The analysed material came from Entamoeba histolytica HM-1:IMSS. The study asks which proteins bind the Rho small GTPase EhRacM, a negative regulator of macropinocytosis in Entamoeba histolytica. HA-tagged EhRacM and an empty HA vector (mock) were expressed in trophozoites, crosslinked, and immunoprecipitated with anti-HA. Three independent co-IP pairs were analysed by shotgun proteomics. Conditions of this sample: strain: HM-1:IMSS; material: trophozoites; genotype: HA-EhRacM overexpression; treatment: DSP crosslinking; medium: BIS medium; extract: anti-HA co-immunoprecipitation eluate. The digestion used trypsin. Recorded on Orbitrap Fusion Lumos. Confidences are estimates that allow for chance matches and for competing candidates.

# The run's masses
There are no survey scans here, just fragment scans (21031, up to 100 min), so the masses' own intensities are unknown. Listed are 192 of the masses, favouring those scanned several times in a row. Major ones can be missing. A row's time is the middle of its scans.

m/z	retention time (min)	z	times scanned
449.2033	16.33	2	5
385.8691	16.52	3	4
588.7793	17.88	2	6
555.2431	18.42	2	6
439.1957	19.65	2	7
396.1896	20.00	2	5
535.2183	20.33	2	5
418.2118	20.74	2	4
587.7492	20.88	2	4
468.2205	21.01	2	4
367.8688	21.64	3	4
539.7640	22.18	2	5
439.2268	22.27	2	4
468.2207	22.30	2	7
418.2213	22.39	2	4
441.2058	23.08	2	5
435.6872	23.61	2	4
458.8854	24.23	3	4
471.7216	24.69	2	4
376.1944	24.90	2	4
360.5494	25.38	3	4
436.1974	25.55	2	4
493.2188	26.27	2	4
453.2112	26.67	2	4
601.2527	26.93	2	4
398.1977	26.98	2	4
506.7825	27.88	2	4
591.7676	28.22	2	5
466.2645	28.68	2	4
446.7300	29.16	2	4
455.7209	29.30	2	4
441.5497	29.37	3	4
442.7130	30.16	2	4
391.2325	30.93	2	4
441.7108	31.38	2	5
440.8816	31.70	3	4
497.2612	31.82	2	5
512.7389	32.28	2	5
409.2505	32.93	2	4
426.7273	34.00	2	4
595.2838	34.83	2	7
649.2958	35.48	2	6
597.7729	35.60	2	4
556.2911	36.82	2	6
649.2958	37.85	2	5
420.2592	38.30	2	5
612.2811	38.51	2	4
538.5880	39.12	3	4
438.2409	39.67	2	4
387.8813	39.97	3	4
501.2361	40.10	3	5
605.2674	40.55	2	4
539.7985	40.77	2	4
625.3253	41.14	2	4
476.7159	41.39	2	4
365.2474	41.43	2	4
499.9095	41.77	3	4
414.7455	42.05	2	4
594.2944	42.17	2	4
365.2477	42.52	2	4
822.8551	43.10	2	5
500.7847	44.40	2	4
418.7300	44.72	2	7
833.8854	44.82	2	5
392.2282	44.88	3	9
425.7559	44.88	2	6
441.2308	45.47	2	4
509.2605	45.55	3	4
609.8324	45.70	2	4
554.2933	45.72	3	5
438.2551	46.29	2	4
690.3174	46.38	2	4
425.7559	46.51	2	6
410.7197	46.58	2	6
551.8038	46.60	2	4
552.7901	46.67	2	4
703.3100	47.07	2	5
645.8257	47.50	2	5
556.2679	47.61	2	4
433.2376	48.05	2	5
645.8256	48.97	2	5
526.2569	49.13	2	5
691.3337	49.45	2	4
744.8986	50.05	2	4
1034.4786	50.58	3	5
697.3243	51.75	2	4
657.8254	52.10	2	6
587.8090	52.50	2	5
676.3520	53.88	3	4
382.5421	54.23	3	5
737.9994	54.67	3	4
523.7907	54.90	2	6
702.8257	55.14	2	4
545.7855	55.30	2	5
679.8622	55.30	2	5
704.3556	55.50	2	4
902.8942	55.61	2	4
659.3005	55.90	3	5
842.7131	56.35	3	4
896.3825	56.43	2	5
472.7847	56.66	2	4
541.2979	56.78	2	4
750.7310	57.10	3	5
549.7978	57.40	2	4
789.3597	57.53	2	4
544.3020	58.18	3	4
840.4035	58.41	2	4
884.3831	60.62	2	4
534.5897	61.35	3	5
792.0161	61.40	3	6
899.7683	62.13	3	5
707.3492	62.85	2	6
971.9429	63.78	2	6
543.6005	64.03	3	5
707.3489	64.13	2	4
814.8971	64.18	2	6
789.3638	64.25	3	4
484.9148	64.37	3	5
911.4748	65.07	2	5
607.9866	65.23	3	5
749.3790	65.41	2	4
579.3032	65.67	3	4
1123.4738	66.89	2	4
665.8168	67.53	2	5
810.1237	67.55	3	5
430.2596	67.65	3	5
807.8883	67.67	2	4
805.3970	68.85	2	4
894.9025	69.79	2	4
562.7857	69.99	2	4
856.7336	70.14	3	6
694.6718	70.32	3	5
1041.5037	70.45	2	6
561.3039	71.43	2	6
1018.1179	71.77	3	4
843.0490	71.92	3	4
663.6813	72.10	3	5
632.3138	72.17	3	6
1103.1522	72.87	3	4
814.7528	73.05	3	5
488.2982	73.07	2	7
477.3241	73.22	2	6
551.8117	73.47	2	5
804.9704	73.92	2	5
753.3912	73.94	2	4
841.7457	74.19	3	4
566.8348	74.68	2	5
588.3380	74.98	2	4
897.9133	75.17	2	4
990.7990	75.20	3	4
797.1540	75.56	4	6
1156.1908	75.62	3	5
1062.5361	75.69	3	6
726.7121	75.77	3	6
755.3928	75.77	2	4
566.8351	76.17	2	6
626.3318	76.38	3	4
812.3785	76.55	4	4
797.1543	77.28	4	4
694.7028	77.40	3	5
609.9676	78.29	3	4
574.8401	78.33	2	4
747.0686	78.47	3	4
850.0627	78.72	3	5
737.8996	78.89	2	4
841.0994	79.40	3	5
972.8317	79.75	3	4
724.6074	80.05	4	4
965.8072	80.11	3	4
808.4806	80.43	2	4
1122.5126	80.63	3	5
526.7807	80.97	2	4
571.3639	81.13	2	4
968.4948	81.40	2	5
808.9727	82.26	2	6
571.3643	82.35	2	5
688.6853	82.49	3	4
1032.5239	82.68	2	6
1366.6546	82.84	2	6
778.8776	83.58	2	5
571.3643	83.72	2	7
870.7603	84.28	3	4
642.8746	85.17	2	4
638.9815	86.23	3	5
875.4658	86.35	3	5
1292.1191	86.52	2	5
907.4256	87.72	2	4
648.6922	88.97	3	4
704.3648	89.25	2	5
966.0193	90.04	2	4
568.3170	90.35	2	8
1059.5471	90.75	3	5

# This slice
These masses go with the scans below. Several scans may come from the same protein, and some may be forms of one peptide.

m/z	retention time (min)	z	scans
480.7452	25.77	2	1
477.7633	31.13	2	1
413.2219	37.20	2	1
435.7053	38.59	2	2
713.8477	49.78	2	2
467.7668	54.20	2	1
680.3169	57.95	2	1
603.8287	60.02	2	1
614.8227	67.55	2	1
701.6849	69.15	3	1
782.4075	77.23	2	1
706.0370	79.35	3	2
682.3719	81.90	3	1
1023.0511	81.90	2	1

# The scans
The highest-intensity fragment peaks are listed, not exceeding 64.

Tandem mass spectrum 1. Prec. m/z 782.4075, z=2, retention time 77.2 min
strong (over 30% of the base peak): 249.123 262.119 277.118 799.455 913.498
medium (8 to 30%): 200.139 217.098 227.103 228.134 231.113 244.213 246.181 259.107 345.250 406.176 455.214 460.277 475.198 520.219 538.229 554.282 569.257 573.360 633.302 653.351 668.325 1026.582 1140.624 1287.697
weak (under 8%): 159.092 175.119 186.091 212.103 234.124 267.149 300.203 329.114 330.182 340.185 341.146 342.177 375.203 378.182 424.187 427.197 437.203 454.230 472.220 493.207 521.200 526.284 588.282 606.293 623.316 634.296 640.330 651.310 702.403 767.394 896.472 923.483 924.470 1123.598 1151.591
Assignments: 200.139 -> NI-CO internal; 212.103 -> NP internal; 227.103 -> PE internal; 228.134 -> NI internal; 234.124 -> FN-CO internal; 246.181 -> y(2); 249.123 -> a(2); 259.107 -> b(2)-H2O; 262.119 -> FN internal; 277.118 -> b(2); 340.185 -> PEL internal; 341.146 -> NPE internal; 342.177 -> NIN internal; 345.250 -> y(3); 375.203 -> FNI internal; 406.176 -> b(3)-H2O; 424.187 -> b(3); 454.230 -> INPE internal; 455.214 -> PELD internal; 460.277 -> y(4); 520.219 -> b(4)-H2O; 521.200 -> b(4)-NH3; 538.229 -> b(4); 554.282 -> PELDV internal; 573.360 -> y(5); 623.316 -> a(5); 633.302 -> b(5)-H2O; 651.310 -> b(5); 653.351 -> PELDVV internal; 702.403 -> y(6); 799.455 -> y(7); 896.472 -> y(8)-NH3; 913.498 -> y(8); 1026.582 -> y(9); 1123.598 -> y(10)-NH3; 1140.624 -> y(10); 1287.697 -> y(11)
What it could be:
1. EFFNINPELDVVK, probability 99%
Protein: Phosphatidylinositol 3,4,5-trisphosphate 3-phosphatase and dual-specificity protein phosphatase PTEN (EHI_197010, C4LVB8)

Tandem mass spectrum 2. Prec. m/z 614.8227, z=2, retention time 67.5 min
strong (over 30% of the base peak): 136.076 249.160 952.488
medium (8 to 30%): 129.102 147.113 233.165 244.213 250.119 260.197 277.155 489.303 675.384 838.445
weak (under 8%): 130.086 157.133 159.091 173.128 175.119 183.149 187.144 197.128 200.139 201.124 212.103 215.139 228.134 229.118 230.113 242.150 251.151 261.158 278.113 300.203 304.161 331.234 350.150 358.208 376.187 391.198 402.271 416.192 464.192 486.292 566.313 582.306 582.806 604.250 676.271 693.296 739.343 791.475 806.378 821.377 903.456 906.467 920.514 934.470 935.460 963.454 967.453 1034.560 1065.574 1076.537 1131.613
Assignments: 129.102 -> y(1)-H2O; 130.086 -> y(1)-NH3; 136.076 -> Imm-Y; 147.113 -> y(1); 159.091 -> Imm-W; 200.139 -> IN-CO internal; 212.103 -> SAA-H2O internal; 228.134 -> IN internal; 230.113 -> SAA internal; 249.160 -> a(2); 250.119 -> NY-CO internal; 260.197 -> y(2); 277.155 -> b(2); 278.113 -> NY internal; 331.234 -> y(3); 350.150 -> YW internal; 391.198 -> b(3); 402.271 -> y(4); 416.192 -> WSAA internal; 464.192 -> NYW internal; 489.303 -> y(5); 675.384 -> y(6); 838.445 -> y(7); 934.470 -> y(8)-H2O; 935.460 -> y(8)-NH3; 952.488 -> y(8); 1065.574 -> y(9)
What it could be:
1. YINYWSAALK, probability 99%
Protein: Phosphatidylinositol 3,4,5-trisphosphate 3-phosphatase and dual-specificity protein phosphatase PTEN (EHI_197010, C4LVB8)

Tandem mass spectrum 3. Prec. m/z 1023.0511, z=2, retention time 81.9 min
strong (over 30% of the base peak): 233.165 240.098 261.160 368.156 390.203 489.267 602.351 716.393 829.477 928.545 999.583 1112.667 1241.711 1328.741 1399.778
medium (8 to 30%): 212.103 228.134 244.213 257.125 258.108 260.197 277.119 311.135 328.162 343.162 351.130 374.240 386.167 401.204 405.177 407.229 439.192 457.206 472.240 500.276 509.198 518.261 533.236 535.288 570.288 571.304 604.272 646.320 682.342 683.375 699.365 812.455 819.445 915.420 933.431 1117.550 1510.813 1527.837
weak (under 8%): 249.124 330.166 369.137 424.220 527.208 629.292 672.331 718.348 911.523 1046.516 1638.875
Assignments: 228.134 -> IN internal; 233.165 -> a(2); 240.098 -> EQ-H2O internal; 249.124 -> FE-CO internal; 257.125 -> QQ internal; 258.108 -> EQ internal; 260.197 -> y(2); 261.160 -> b(2); 277.119 -> FE internal; 328.162 -> QQA internal; 330.166 -> SEL internal; 343.162 -> NLD internal; 368.156 -> EQQ-H2O internal; 374.240 -> y(3); 386.167 -> EQQ internal; 390.203 -> b(3); 401.204 -> ASEL internal; 405.177 -> FEQ internal; 457.206 -> EQQA internal; 472.240 -> y(4)-NH3; 489.267 -> y(4); 518.261 -> b(4); 533.236 -> FEQQ internal; 602.351 -> y(5); 629.292 -> b(5)-NH3; 646.320 -> b(5); 699.365 -> y(6)-NH3; 716.393 -> y(6); 812.455 -> y(7)-NH3; 819.445 -> y(15)-H2O(2+); 829.477 -> y(7); 911.523 -> y(8)-NH3; 915.420 -> b(8)-H2O; 928.545 -> y(8); 933.431 -> b(8); 999.583 -> y(9); 1046.516 -> b(9); 1112.667 -> y(10); 1117.550 -> b(10); 1241.711 -> y(11); 1328.741 -> y(12); 1399.778 -> y(13); 1510.813 -> y(14)-NH3; 1527.837 -> y(14); 1638.875 -> y(15)-NH3
What it could be:
1. LFEQQASELAVINLDNLK, probability 99%
Protein: Phosphatidylinositol 3,4,5-trisphosphate 3-phosphatase and dual-specificity protein phosphatase PTEN (EHI_197010, C4LVB8)

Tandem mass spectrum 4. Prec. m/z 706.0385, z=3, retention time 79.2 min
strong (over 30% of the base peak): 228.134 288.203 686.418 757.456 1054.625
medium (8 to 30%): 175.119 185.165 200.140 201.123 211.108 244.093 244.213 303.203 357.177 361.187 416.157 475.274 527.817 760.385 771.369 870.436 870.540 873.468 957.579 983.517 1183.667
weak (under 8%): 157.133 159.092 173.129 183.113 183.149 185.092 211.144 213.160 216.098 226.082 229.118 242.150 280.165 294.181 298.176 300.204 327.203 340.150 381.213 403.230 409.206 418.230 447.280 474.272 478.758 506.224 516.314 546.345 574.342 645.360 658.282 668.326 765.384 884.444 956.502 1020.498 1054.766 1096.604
Assignments: 185.165 -> a(2); 213.160 -> b(2); 303.203 -> y(3); 418.230 -> y(4); 645.360 -> y(6); 760.385 -> y(7); 870.436 -> b(7); 873.468 -> y(8); 956.502 -> y(9)-CH4SO; 983.517 -> b(8); 1020.498 -> y(9); 1096.604 -> b(9)
What it could be:
1. VLDYHIELIM(ox)LDNLDGVK, probability 90%
Protein: Phosphatidylinositol 3,4,5-trisphosphate 3-phosphatase and dual-specificity protein phosphatase PTEN (EHI_197010, C4LVB8)
Likely interfering peptide: LNEPSLAGLIDIR/2 at m/z 705.90, with 175.119 -> y(1); 228.134 -> b(2); 288.203 -> y(2); 357.177 -> b(3); 403.230 -> y(3); 516.314 -> y(4); 686.418 -> y(6); 757.456 -> y(7); 870.540 -> y(8); 957.579 -> y(9); 1054.625 -> y(10); 1183.667 -> y(11)

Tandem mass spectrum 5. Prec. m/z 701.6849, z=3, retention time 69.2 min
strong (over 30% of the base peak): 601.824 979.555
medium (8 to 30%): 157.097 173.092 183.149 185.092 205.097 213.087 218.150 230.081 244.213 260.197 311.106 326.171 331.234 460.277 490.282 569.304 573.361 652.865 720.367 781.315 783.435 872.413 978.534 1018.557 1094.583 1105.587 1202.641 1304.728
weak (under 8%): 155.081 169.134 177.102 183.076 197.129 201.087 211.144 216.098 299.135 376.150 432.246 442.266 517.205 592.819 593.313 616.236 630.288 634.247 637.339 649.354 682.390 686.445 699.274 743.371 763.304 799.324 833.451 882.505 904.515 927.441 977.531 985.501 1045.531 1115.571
Assignments: 177.102 -> a(2); 205.097 -> b(2); 260.197 -> y(2); 326.171 -> PID internal; 432.246 -> y(4); 490.282 -> y(9)(2+); 569.304 -> y(5); 634.247 -> b(7)-H2O; 652.865 -> y(12)(2+); 682.390 -> y(6); 781.315 -> b(8)-H2O; 783.435 -> y(7); 799.324 -> b(8); 882.505 -> y(8); 979.555 -> y(9); 1094.583 -> y(10); 1304.728 -> y(12)
What it could be:
1. FGTDGSSFPIDPVTIHGDIK, probability 99%
Protein: Phosphatidylinositol 3,4,5-trisphosphate 3-phosphatase and dual-specificity protein phosphatase PTEN (EHI_197010, C4LVB8)

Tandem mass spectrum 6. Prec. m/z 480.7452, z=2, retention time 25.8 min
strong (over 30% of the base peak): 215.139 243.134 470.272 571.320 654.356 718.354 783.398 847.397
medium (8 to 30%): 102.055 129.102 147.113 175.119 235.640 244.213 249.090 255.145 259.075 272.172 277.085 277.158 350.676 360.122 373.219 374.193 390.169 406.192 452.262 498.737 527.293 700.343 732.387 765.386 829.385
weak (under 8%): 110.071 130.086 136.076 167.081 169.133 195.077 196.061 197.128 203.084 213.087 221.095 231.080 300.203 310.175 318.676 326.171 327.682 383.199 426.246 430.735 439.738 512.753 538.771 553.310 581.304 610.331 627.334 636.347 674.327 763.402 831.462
Assignments: 102.055 -> Imm-E; 175.119 -> y(1); 215.139 -> a(2); 221.095 -> M(ox)T-CO internal; 231.080 -> M(ox)T-H2O internal; 235.640 -> y(4)(2+); 243.134 -> b(2); 249.090 -> M(ox)T internal; 255.145 -> y(2)-NH3; 259.075 -> EM(ox)-H2O internal; 272.172 -> y(2); 277.085 -> EM(ox) internal; 277.158 -> y(5)-H2O(2+); 326.171 -> b(3)-CH4SO; 350.676 -> y(6)-H2O(2+); 373.219 -> y(3); 390.169 -> b(3); 452.262 -> y(4)-H2O; 470.272 -> y(4); 553.310 -> y(5)-H2O; 571.320 -> y(5); 654.356 -> y(6)-CH4SO; 700.343 -> y(6)-H2O; 718.354 -> y(6); 783.398 -> y(7)-CH4SO; 829.385 -> y(7)-H2O; 847.397 -> y(7)
What it could be:
1. IEM(ox)TPTPR, probability 99%
Protein: Phosphatidylinositol 3,4,5-trisphosphate 3-phosphatase and dual-specificity protein phosphatase PTEN (EHI_197010, C4LVB8)

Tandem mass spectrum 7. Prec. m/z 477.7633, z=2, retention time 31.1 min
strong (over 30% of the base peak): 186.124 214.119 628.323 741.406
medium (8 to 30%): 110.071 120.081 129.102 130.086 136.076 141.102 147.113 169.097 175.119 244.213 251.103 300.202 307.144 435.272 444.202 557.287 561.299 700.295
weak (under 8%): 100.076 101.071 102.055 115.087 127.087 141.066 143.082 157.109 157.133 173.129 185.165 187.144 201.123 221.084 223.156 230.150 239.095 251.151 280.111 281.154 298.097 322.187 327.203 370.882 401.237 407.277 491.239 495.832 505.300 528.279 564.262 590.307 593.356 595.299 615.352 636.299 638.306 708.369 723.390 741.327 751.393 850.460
Assignments: 110.071 -> Imm-H; 129.102 -> y(1)-H2O; 130.086 -> y(1)-NH3; 147.113 -> y(1); 186.124 -> a(2); 214.119 -> b(2); 223.156 -> LH-CO internal; 251.151 -> LH internal; 298.097 -> HC(cam) internal; 307.144 -> y(2); 322.187 -> ALH internal; 327.203 -> b(3); 435.272 -> IALH internal; 444.202 -> y(3); 557.287 -> y(4); 628.323 -> y(5); 741.406 -> y(6)
What it could be:
1. NVIALHC(cam)K, probability 99%
Protein: Phosphatidylinositol 3,4,5-trisphosphate 3-phosphatase and dual-specificity protein phosphatase PTEN (EHI_197010, C4LVB8)

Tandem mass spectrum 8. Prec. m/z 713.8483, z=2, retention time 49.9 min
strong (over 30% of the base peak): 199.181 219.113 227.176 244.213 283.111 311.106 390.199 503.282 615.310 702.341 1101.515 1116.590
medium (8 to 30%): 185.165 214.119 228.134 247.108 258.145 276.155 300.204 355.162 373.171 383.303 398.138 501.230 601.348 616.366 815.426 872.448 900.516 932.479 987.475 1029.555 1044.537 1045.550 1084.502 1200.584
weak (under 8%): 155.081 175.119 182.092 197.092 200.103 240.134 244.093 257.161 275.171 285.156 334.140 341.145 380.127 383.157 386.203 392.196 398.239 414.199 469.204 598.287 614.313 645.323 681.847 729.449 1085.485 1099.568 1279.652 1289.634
Assignments: 247.108 -> b(2)-CH4SO; 258.145 -> y(2)-H2O; 276.155 -> y(2); 283.111 -> a(2); 285.156 -> GNI internal; 311.106 -> b(2); 334.140 -> b(3)-CH4SO; 373.171 -> y(3)-NH3; 380.127 -> b(3)-H2O; 390.199 -> y(3); 398.138 -> b(3); 398.239 -> GNII internal; 414.199 -> EGNI internal; 503.282 -> y(4); 616.366 -> y(5); 681.847 -> p-CH4SO(2+); 729.449 -> y(6); 900.516 -> y(8); 1029.555 -> y(9); 1099.568 -> y(10)-NH3; 1116.590 -> y(10); 1279.652 -> y(11)
What it could be:
1. M(ox)YSEGNIIINEK, probability 99%
Protein: Uncharacterized protein (EHI_197320, C4LVE8)

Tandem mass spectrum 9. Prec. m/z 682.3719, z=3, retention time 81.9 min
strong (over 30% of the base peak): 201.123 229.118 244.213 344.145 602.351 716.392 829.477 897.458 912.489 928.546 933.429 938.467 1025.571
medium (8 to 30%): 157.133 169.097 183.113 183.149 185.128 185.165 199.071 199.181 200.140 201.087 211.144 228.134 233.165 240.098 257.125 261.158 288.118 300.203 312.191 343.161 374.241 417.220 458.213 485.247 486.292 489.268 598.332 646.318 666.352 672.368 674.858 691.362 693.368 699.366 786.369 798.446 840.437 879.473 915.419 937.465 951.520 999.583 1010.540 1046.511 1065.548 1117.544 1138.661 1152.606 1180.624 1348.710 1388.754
The same neutral mass as scan 3, at another charge and at about the same time. Shared peaks include that scan's b(10), y(3), y(4), y(5), y(6), y(7), y(8) and y(9).
Assignments: 233.165 -> a(2); 261.158 -> b(2); 288.118 -> ASE internal; 343.161 -> NLD internal; 374.241 -> y(3); 489.268 -> y(4); 602.351 -> y(5); 646.318 -> b(5); 699.366 -> y(6)-NH3; 716.392 -> y(6); 786.369 -> b(7)-H2O; 829.477 -> y(7); 915.419 -> b(8)-H2O; 928.546 -> y(8); 933.429 -> b(8); 999.583 -> y(9); 1046.511 -> b(9); 1117.544 -> b(10)
What it could be:
1. LFEQQASELAVINLDNLK, probability 99%
Protein: Phosphatidylinositol 3,4,5-trisphosphate 3-phosphatase and dual-specificity protein phosphatase PTEN (EHI_197010, C4LVB8)

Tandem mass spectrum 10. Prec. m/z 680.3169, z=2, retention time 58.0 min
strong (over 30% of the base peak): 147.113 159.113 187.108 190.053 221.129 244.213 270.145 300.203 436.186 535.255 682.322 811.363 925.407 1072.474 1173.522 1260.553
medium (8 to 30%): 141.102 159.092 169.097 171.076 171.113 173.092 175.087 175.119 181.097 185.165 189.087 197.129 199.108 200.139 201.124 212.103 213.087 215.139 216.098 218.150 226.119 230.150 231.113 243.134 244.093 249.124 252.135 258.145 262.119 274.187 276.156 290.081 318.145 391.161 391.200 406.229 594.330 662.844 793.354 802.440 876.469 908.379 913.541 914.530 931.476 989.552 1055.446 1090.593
Assignments: 147.113 -> y(1); 159.113 -> a(2); 169.097 -> b(2)-H2O; 171.076 -> ST-H2O internal; 187.108 -> b(2); 189.087 -> ST internal; 216.098 -> NE-CO internal; 221.129 -> TF-CO internal; 231.113 -> TF-H2O internal; 244.093 -> NE internal; 249.124 -> TF internal; 258.145 -> y(2)-H2O; 262.119 -> FN internal; 270.145 -> b(3)-H2O; 276.156 -> y(2); 290.081 -> C(cam)E internal; 391.161 -> FNE internal; 436.186 -> y(3); 535.255 -> y(4); 682.322 -> y(5); 793.354 -> y(6)-H2O; 811.363 -> y(6); 908.379 -> y(7)-NH3; 925.407 -> y(7); 1055.446 -> y(8)-NH3; 1072.474 -> y(8); 1173.522 -> y(9); 1260.553 -> y(10)
What it could be:
1. VSTFNEFVC(cam)EK, probability 99%
Protein: Phosphatidylinositol 3,4,5-trisphosphate 3-phosphatase and dual-specificity protein phosphatase PTEN (EHI_197010, C4LVB8)

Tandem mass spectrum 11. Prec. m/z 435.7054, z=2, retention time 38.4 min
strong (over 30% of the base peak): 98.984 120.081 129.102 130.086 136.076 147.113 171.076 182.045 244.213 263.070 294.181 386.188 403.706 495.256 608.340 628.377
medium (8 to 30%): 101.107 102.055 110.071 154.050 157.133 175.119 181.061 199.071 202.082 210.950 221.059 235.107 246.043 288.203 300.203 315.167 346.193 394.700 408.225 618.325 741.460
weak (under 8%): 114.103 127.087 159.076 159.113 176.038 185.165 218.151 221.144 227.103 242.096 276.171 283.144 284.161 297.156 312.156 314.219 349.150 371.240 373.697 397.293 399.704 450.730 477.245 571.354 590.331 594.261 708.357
Assignments: 101.107 -> Imm-K; 120.081 -> Imm-F; 129.102 -> y(1)-H2O; 130.086 -> y(1)-NH3; 147.113 -> y(1); 199.071 -> b(2)-CH4SO; 263.070 -> b(2); 276.171 -> y(2)-H2O; 294.181 -> y(2); 297.156 -> LSN-H2O internal; 312.156 -> b(3)-CH4SO; 315.167 -> LSN internal; 349.150 -> SNF internal; 403.706 -> p-CH4SO(2+); 408.225 -> y(3); 477.245 -> y(4)-H2O; 495.256 -> y(4); 590.331 -> y(5)-H2O; 608.340 -> y(5)
What it could be:
1. DM(ox)LSNFK, probability 99%
Protein: Phosphatidylinositol 3,4,5-trisphosphate 3-phosphatase and dual-specificity protein phosphatase PTEN (EHI_197010, C4LVB8)

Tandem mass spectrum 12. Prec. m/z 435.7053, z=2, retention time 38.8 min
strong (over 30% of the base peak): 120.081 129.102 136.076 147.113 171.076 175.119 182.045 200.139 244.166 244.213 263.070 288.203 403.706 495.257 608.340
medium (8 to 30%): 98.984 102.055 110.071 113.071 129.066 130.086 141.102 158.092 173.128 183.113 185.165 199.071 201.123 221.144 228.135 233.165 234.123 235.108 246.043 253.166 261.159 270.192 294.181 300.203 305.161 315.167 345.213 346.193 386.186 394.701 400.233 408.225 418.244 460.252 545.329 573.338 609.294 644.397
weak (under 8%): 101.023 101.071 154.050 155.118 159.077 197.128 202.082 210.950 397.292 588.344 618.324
Same precursor as scan 11 and at about the same time. The peaks in common include that scan's b(2), y(1), y(2), y(3), y(4) and y(5).
Assignments: 120.081 -> Imm-F; 129.102 -> y(1)-H2O; 130.086 -> y(1)-NH3; 147.113 -> y(1); 199.071 -> b(2)-CH4SO; 263.070 -> b(2); 294.181 -> y(2); 315.167 -> LSN internal; 403.706 -> p-CH4SO(2+); 408.225 -> y(3); 495.257 -> y(4); 608.340 -> y(5)
What it could be:
1. DM(ox)LSNFK, probability 99%
Protein: Phosphatidylinositol 3,4,5-trisphosphate 3-phosphatase and dual-specificity protein phosphatase PTEN (EHI_197010, C4LVB8)

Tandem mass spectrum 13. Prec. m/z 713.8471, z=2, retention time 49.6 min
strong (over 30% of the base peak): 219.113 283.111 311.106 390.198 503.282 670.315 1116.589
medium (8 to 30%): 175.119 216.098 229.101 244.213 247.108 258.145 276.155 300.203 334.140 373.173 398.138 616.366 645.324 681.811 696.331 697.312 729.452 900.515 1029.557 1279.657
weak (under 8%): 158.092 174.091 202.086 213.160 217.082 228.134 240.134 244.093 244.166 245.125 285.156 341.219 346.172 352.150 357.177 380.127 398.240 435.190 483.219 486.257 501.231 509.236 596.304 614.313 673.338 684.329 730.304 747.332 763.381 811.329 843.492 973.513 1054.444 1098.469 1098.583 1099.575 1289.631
Same precursor as scan 8 and at about the same time. Shared peaks include scan 8's y(3), y(4), y(5), y(6), y(8), y(9), y(10) and y(11).
Assignments: 216.098 -> NE-CO internal; 217.082 -> SE internal; 228.134 -> NI internal; 244.093 -> NE internal; 247.108 -> b(2)-CH4SO; 258.145 -> y(2)-H2O; 276.155 -> y(2); 283.111 -> a(2); 285.156 -> GNI internal; 311.106 -> b(2); 334.140 -> b(3)-CH4SO; 341.219 -> NII internal; 357.177 -> INE internal; 373.173 -> y(3)-NH3; 380.127 -> b(3)-H2O; 390.198 -> y(3); 398.138 -> b(3); 398.240 -> GNII internal; 486.257 -> y(4)-NH3; 503.282 -> y(4); 616.366 -> y(5); 729.452 -> y(6); 747.332 -> b(7)-CH4SO; 811.329 -> b(7); 843.492 -> y(7); 900.515 -> y(8); 1029.557 -> y(9); 1098.583 -> y(10)-H2O; 1116.589 -> y(10); 1279.657 -> y(11)
What it could be:
1. M(ox)YSEGNIIINEK, probability 99%
Protein: Uncharacterized protein (EHI_197320, C4LVE8)

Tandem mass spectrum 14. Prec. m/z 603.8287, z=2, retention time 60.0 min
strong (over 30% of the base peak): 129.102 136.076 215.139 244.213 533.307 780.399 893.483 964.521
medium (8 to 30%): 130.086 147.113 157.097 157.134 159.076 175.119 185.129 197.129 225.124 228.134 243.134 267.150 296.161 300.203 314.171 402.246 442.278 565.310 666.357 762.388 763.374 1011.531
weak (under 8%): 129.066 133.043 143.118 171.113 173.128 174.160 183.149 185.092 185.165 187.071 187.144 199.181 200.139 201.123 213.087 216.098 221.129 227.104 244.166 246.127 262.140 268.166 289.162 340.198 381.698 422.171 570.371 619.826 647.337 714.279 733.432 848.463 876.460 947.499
Assignments: 136.076 -> Imm-Y; 157.134 -> IA-CO internal; 175.119 -> y(1); 185.129 -> IA internal; 200.139 -> IN-CO internal; 215.139 -> a(2); 216.098 -> NT internal; 225.124 -> b(2)-H2O; 228.134 -> IN internal; 243.134 -> b(2); 289.162 -> y(2); 296.161 -> b(3)-H2O; 314.171 -> b(3); 381.698 -> y(6)-H2O(2+); 402.246 -> y(3); 565.310 -> y(4); 666.357 -> y(5); 762.388 -> y(6)-H2O; 763.374 -> y(6)-NH3; 780.399 -> y(6); 876.460 -> y(7)-NH3; 893.483 -> y(7); 947.499 -> y(8)-NH3; 964.521 -> y(8)
What it could be:
1. EIAINTYLNR, probability 99%
Protein: Phosphatidylinositol 3,4,5-trisphosphate 3-phosphatase and dual-specificity protein phosphatase PTEN (EHI_197010, C4LVB8)
Likely interfering peptide: SPEM(ox)INLYDYKPIGR/3 at m/z 604.64, with 185.092 -> b(2); 442.278 -> y(4); 570.371 -> y(5); 733.432 -> y(6); 848.463 -> y(7); 1011.531 -> y(8)

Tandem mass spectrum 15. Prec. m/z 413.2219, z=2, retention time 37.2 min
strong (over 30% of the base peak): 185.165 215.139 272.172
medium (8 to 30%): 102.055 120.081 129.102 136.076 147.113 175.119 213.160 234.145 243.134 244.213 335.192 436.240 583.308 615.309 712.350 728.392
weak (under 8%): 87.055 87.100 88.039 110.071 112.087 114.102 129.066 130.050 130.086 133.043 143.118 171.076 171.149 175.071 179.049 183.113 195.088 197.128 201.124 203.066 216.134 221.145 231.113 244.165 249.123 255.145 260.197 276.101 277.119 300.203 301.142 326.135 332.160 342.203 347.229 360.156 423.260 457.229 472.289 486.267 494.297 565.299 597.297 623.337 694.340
Assignments: 102.055 -> Imm-E; 120.081 -> Imm-F; 129.102 -> y(1)-H2O; 130.086 -> y(1)-NH3; 147.113 -> y(1); 215.139 -> a(2); 216.134 -> y(2)-H2O; 234.145 -> y(2); 243.134 -> b(2); 335.192 -> y(3); 436.240 -> y(4); 565.299 -> y(5)-H2O; 583.308 -> y(5); 694.340 -> y(6)-H2O; 712.350 -> y(6)
What it could be:
1. LEFTTSK, probability 98%
Protein: Phosphatidylinositol 3,4,5-trisphosphate 3-phosphatase and dual-specificity protein phosphatase PTEN (EHI_197010, C4LVB8)

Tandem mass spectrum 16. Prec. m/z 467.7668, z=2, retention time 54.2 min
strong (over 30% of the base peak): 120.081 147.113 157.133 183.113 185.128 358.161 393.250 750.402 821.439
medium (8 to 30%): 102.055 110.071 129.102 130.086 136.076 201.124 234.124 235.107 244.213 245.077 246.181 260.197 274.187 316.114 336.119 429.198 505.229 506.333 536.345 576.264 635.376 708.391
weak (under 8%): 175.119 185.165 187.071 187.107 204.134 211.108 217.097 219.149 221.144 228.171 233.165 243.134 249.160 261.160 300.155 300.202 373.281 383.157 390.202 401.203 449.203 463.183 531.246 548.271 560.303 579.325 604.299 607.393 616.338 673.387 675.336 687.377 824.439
Assignments: 102.055 -> Imm-E; 120.081 -> Imm-F; 129.102 -> y(1)-H2O; 130.086 -> y(1)-NH3; 147.113 -> y(1); 157.133 -> a(2); 185.128 -> b(2); 187.071 -> AD internal; 228.171 -> y(2)-H2O; 233.165 -> IF-CO internal; 243.134 -> EI internal; 245.077 -> DE internal; 246.181 -> y(2); 261.160 -> IF internal; 300.155 -> b(3); 316.114 -> ADE internal; 358.161 -> DEI internal; 390.202 -> EIF internal; 393.250 -> y(3); 401.203 -> a(4); 429.198 -> b(4); 505.229 -> DEIF internal; 506.333 -> y(4); 635.376 -> y(5); 750.402 -> y(6); 821.439 -> y(7)
What it could be:
1. IADEIFVK, probability 99%
Protein: Phosphatidylinositol 3,4,5-trisphosphate 3-phosphatase and dual-specificity protein phosphatase PTEN (EHI_197010, C4LVB8)

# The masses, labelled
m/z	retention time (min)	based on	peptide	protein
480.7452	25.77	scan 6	IEM(ox)TPTPR	Phosphatidylinositol 3,4,5-trisphosphate 3-phosphatase and dual-specificity protein phosphatase PTEN (C4LVB8)
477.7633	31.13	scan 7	NVIALHC(cam)K	Phosphatidylinositol 3,4,5-trisphosphate 3-phosphatase and dual-specificity protein phosphatase PTEN (C4LVB8)
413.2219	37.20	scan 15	LEFTTSK	Phosphatidylinositol 3,4,5-trisphosphate 3-phosphatase and dual-specificity protein phosphatase PTEN (C4LVB8)
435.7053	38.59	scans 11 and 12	DM(ox)LSNFK	Phosphatidylinositol 3,4,5-trisphosphate 3-phosphatase and dual-specificity protein phosphatase PTEN (C4LVB8)
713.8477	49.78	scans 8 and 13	M(ox)YSEGNIIINEK	Uncharacterized protein (C4LVE8)
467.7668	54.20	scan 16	IADEIFVK	Phosphatidylinositol 3,4,5-trisphosphate 3-phosphatase and dual-specificity protein phosphatase PTEN (C4LVB8)
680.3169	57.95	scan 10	VSTFNEFVC(cam)EK	Phosphatidylinositol 3,4,5-trisphosphate 3-phosphatase and dual-specificity protein phosphatase PTEN (C4LVB8)
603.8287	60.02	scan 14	EIAINTYLNR	Phosphatidylinositol 3,4,5-trisphosphate 3-phosphatase and dual-specificity protein phosphatase PTEN (C4LVB8)
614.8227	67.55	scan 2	YINYWSAALK	Phosphatidylinositol 3,4,5-trisphosphate 3-phosphatase and dual-specificity protein phosphatase PTEN (C4LVB8)
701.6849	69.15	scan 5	FGTDGSSFPIDPVTIHGDIK	Phosphatidylinositol 3,4,5-trisphosphate 3-phosphatase and dual-specificity protein phosphatase PTEN (C4LVB8)
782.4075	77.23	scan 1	EFFNINPELDVVK	Phosphatidylinositol 3,4,5-trisphosphate 3-phosphatase and dual-specificity protein phosphatase PTEN (C4LVB8)
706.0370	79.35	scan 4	VLDYHIELIM(ox)LDNLDGVK	Phosphatidylinositol 3,4,5-trisphosphate 3-phosphatase and dual-specificity protein phosphatase PTEN (C4LVB8)
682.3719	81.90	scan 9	LFEQQASELAVINLDNLK	Phosphatidylinositol 3,4,5-trisphosphate 3-phosphatase and dual-specificity protein phosphatase PTEN (C4LVB8)
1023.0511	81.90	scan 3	LFEQQASELAVINLDNLK	Phosphatidylinositol 3,4,5-trisphosphate 3-phosphatase and dual-specificity protein phosphatase PTEN (C4LVB8)

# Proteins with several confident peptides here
- Scans 1, 2, 3, 4, 5, 6, 7, 9, 10, 11, 12, 14, 15 and 16: 12 peptides of Phosphatidylinositol 3,4,5-trisphosphate 3-phosphatase and dual-specificity protein phosphatase PTEN (EHI_197010, C4LVB8). These scans cover residues 134-141, 190-199, 214-240, 305-331, 475-487, 517-552, 585-591 and 673-682 of its 781 residues.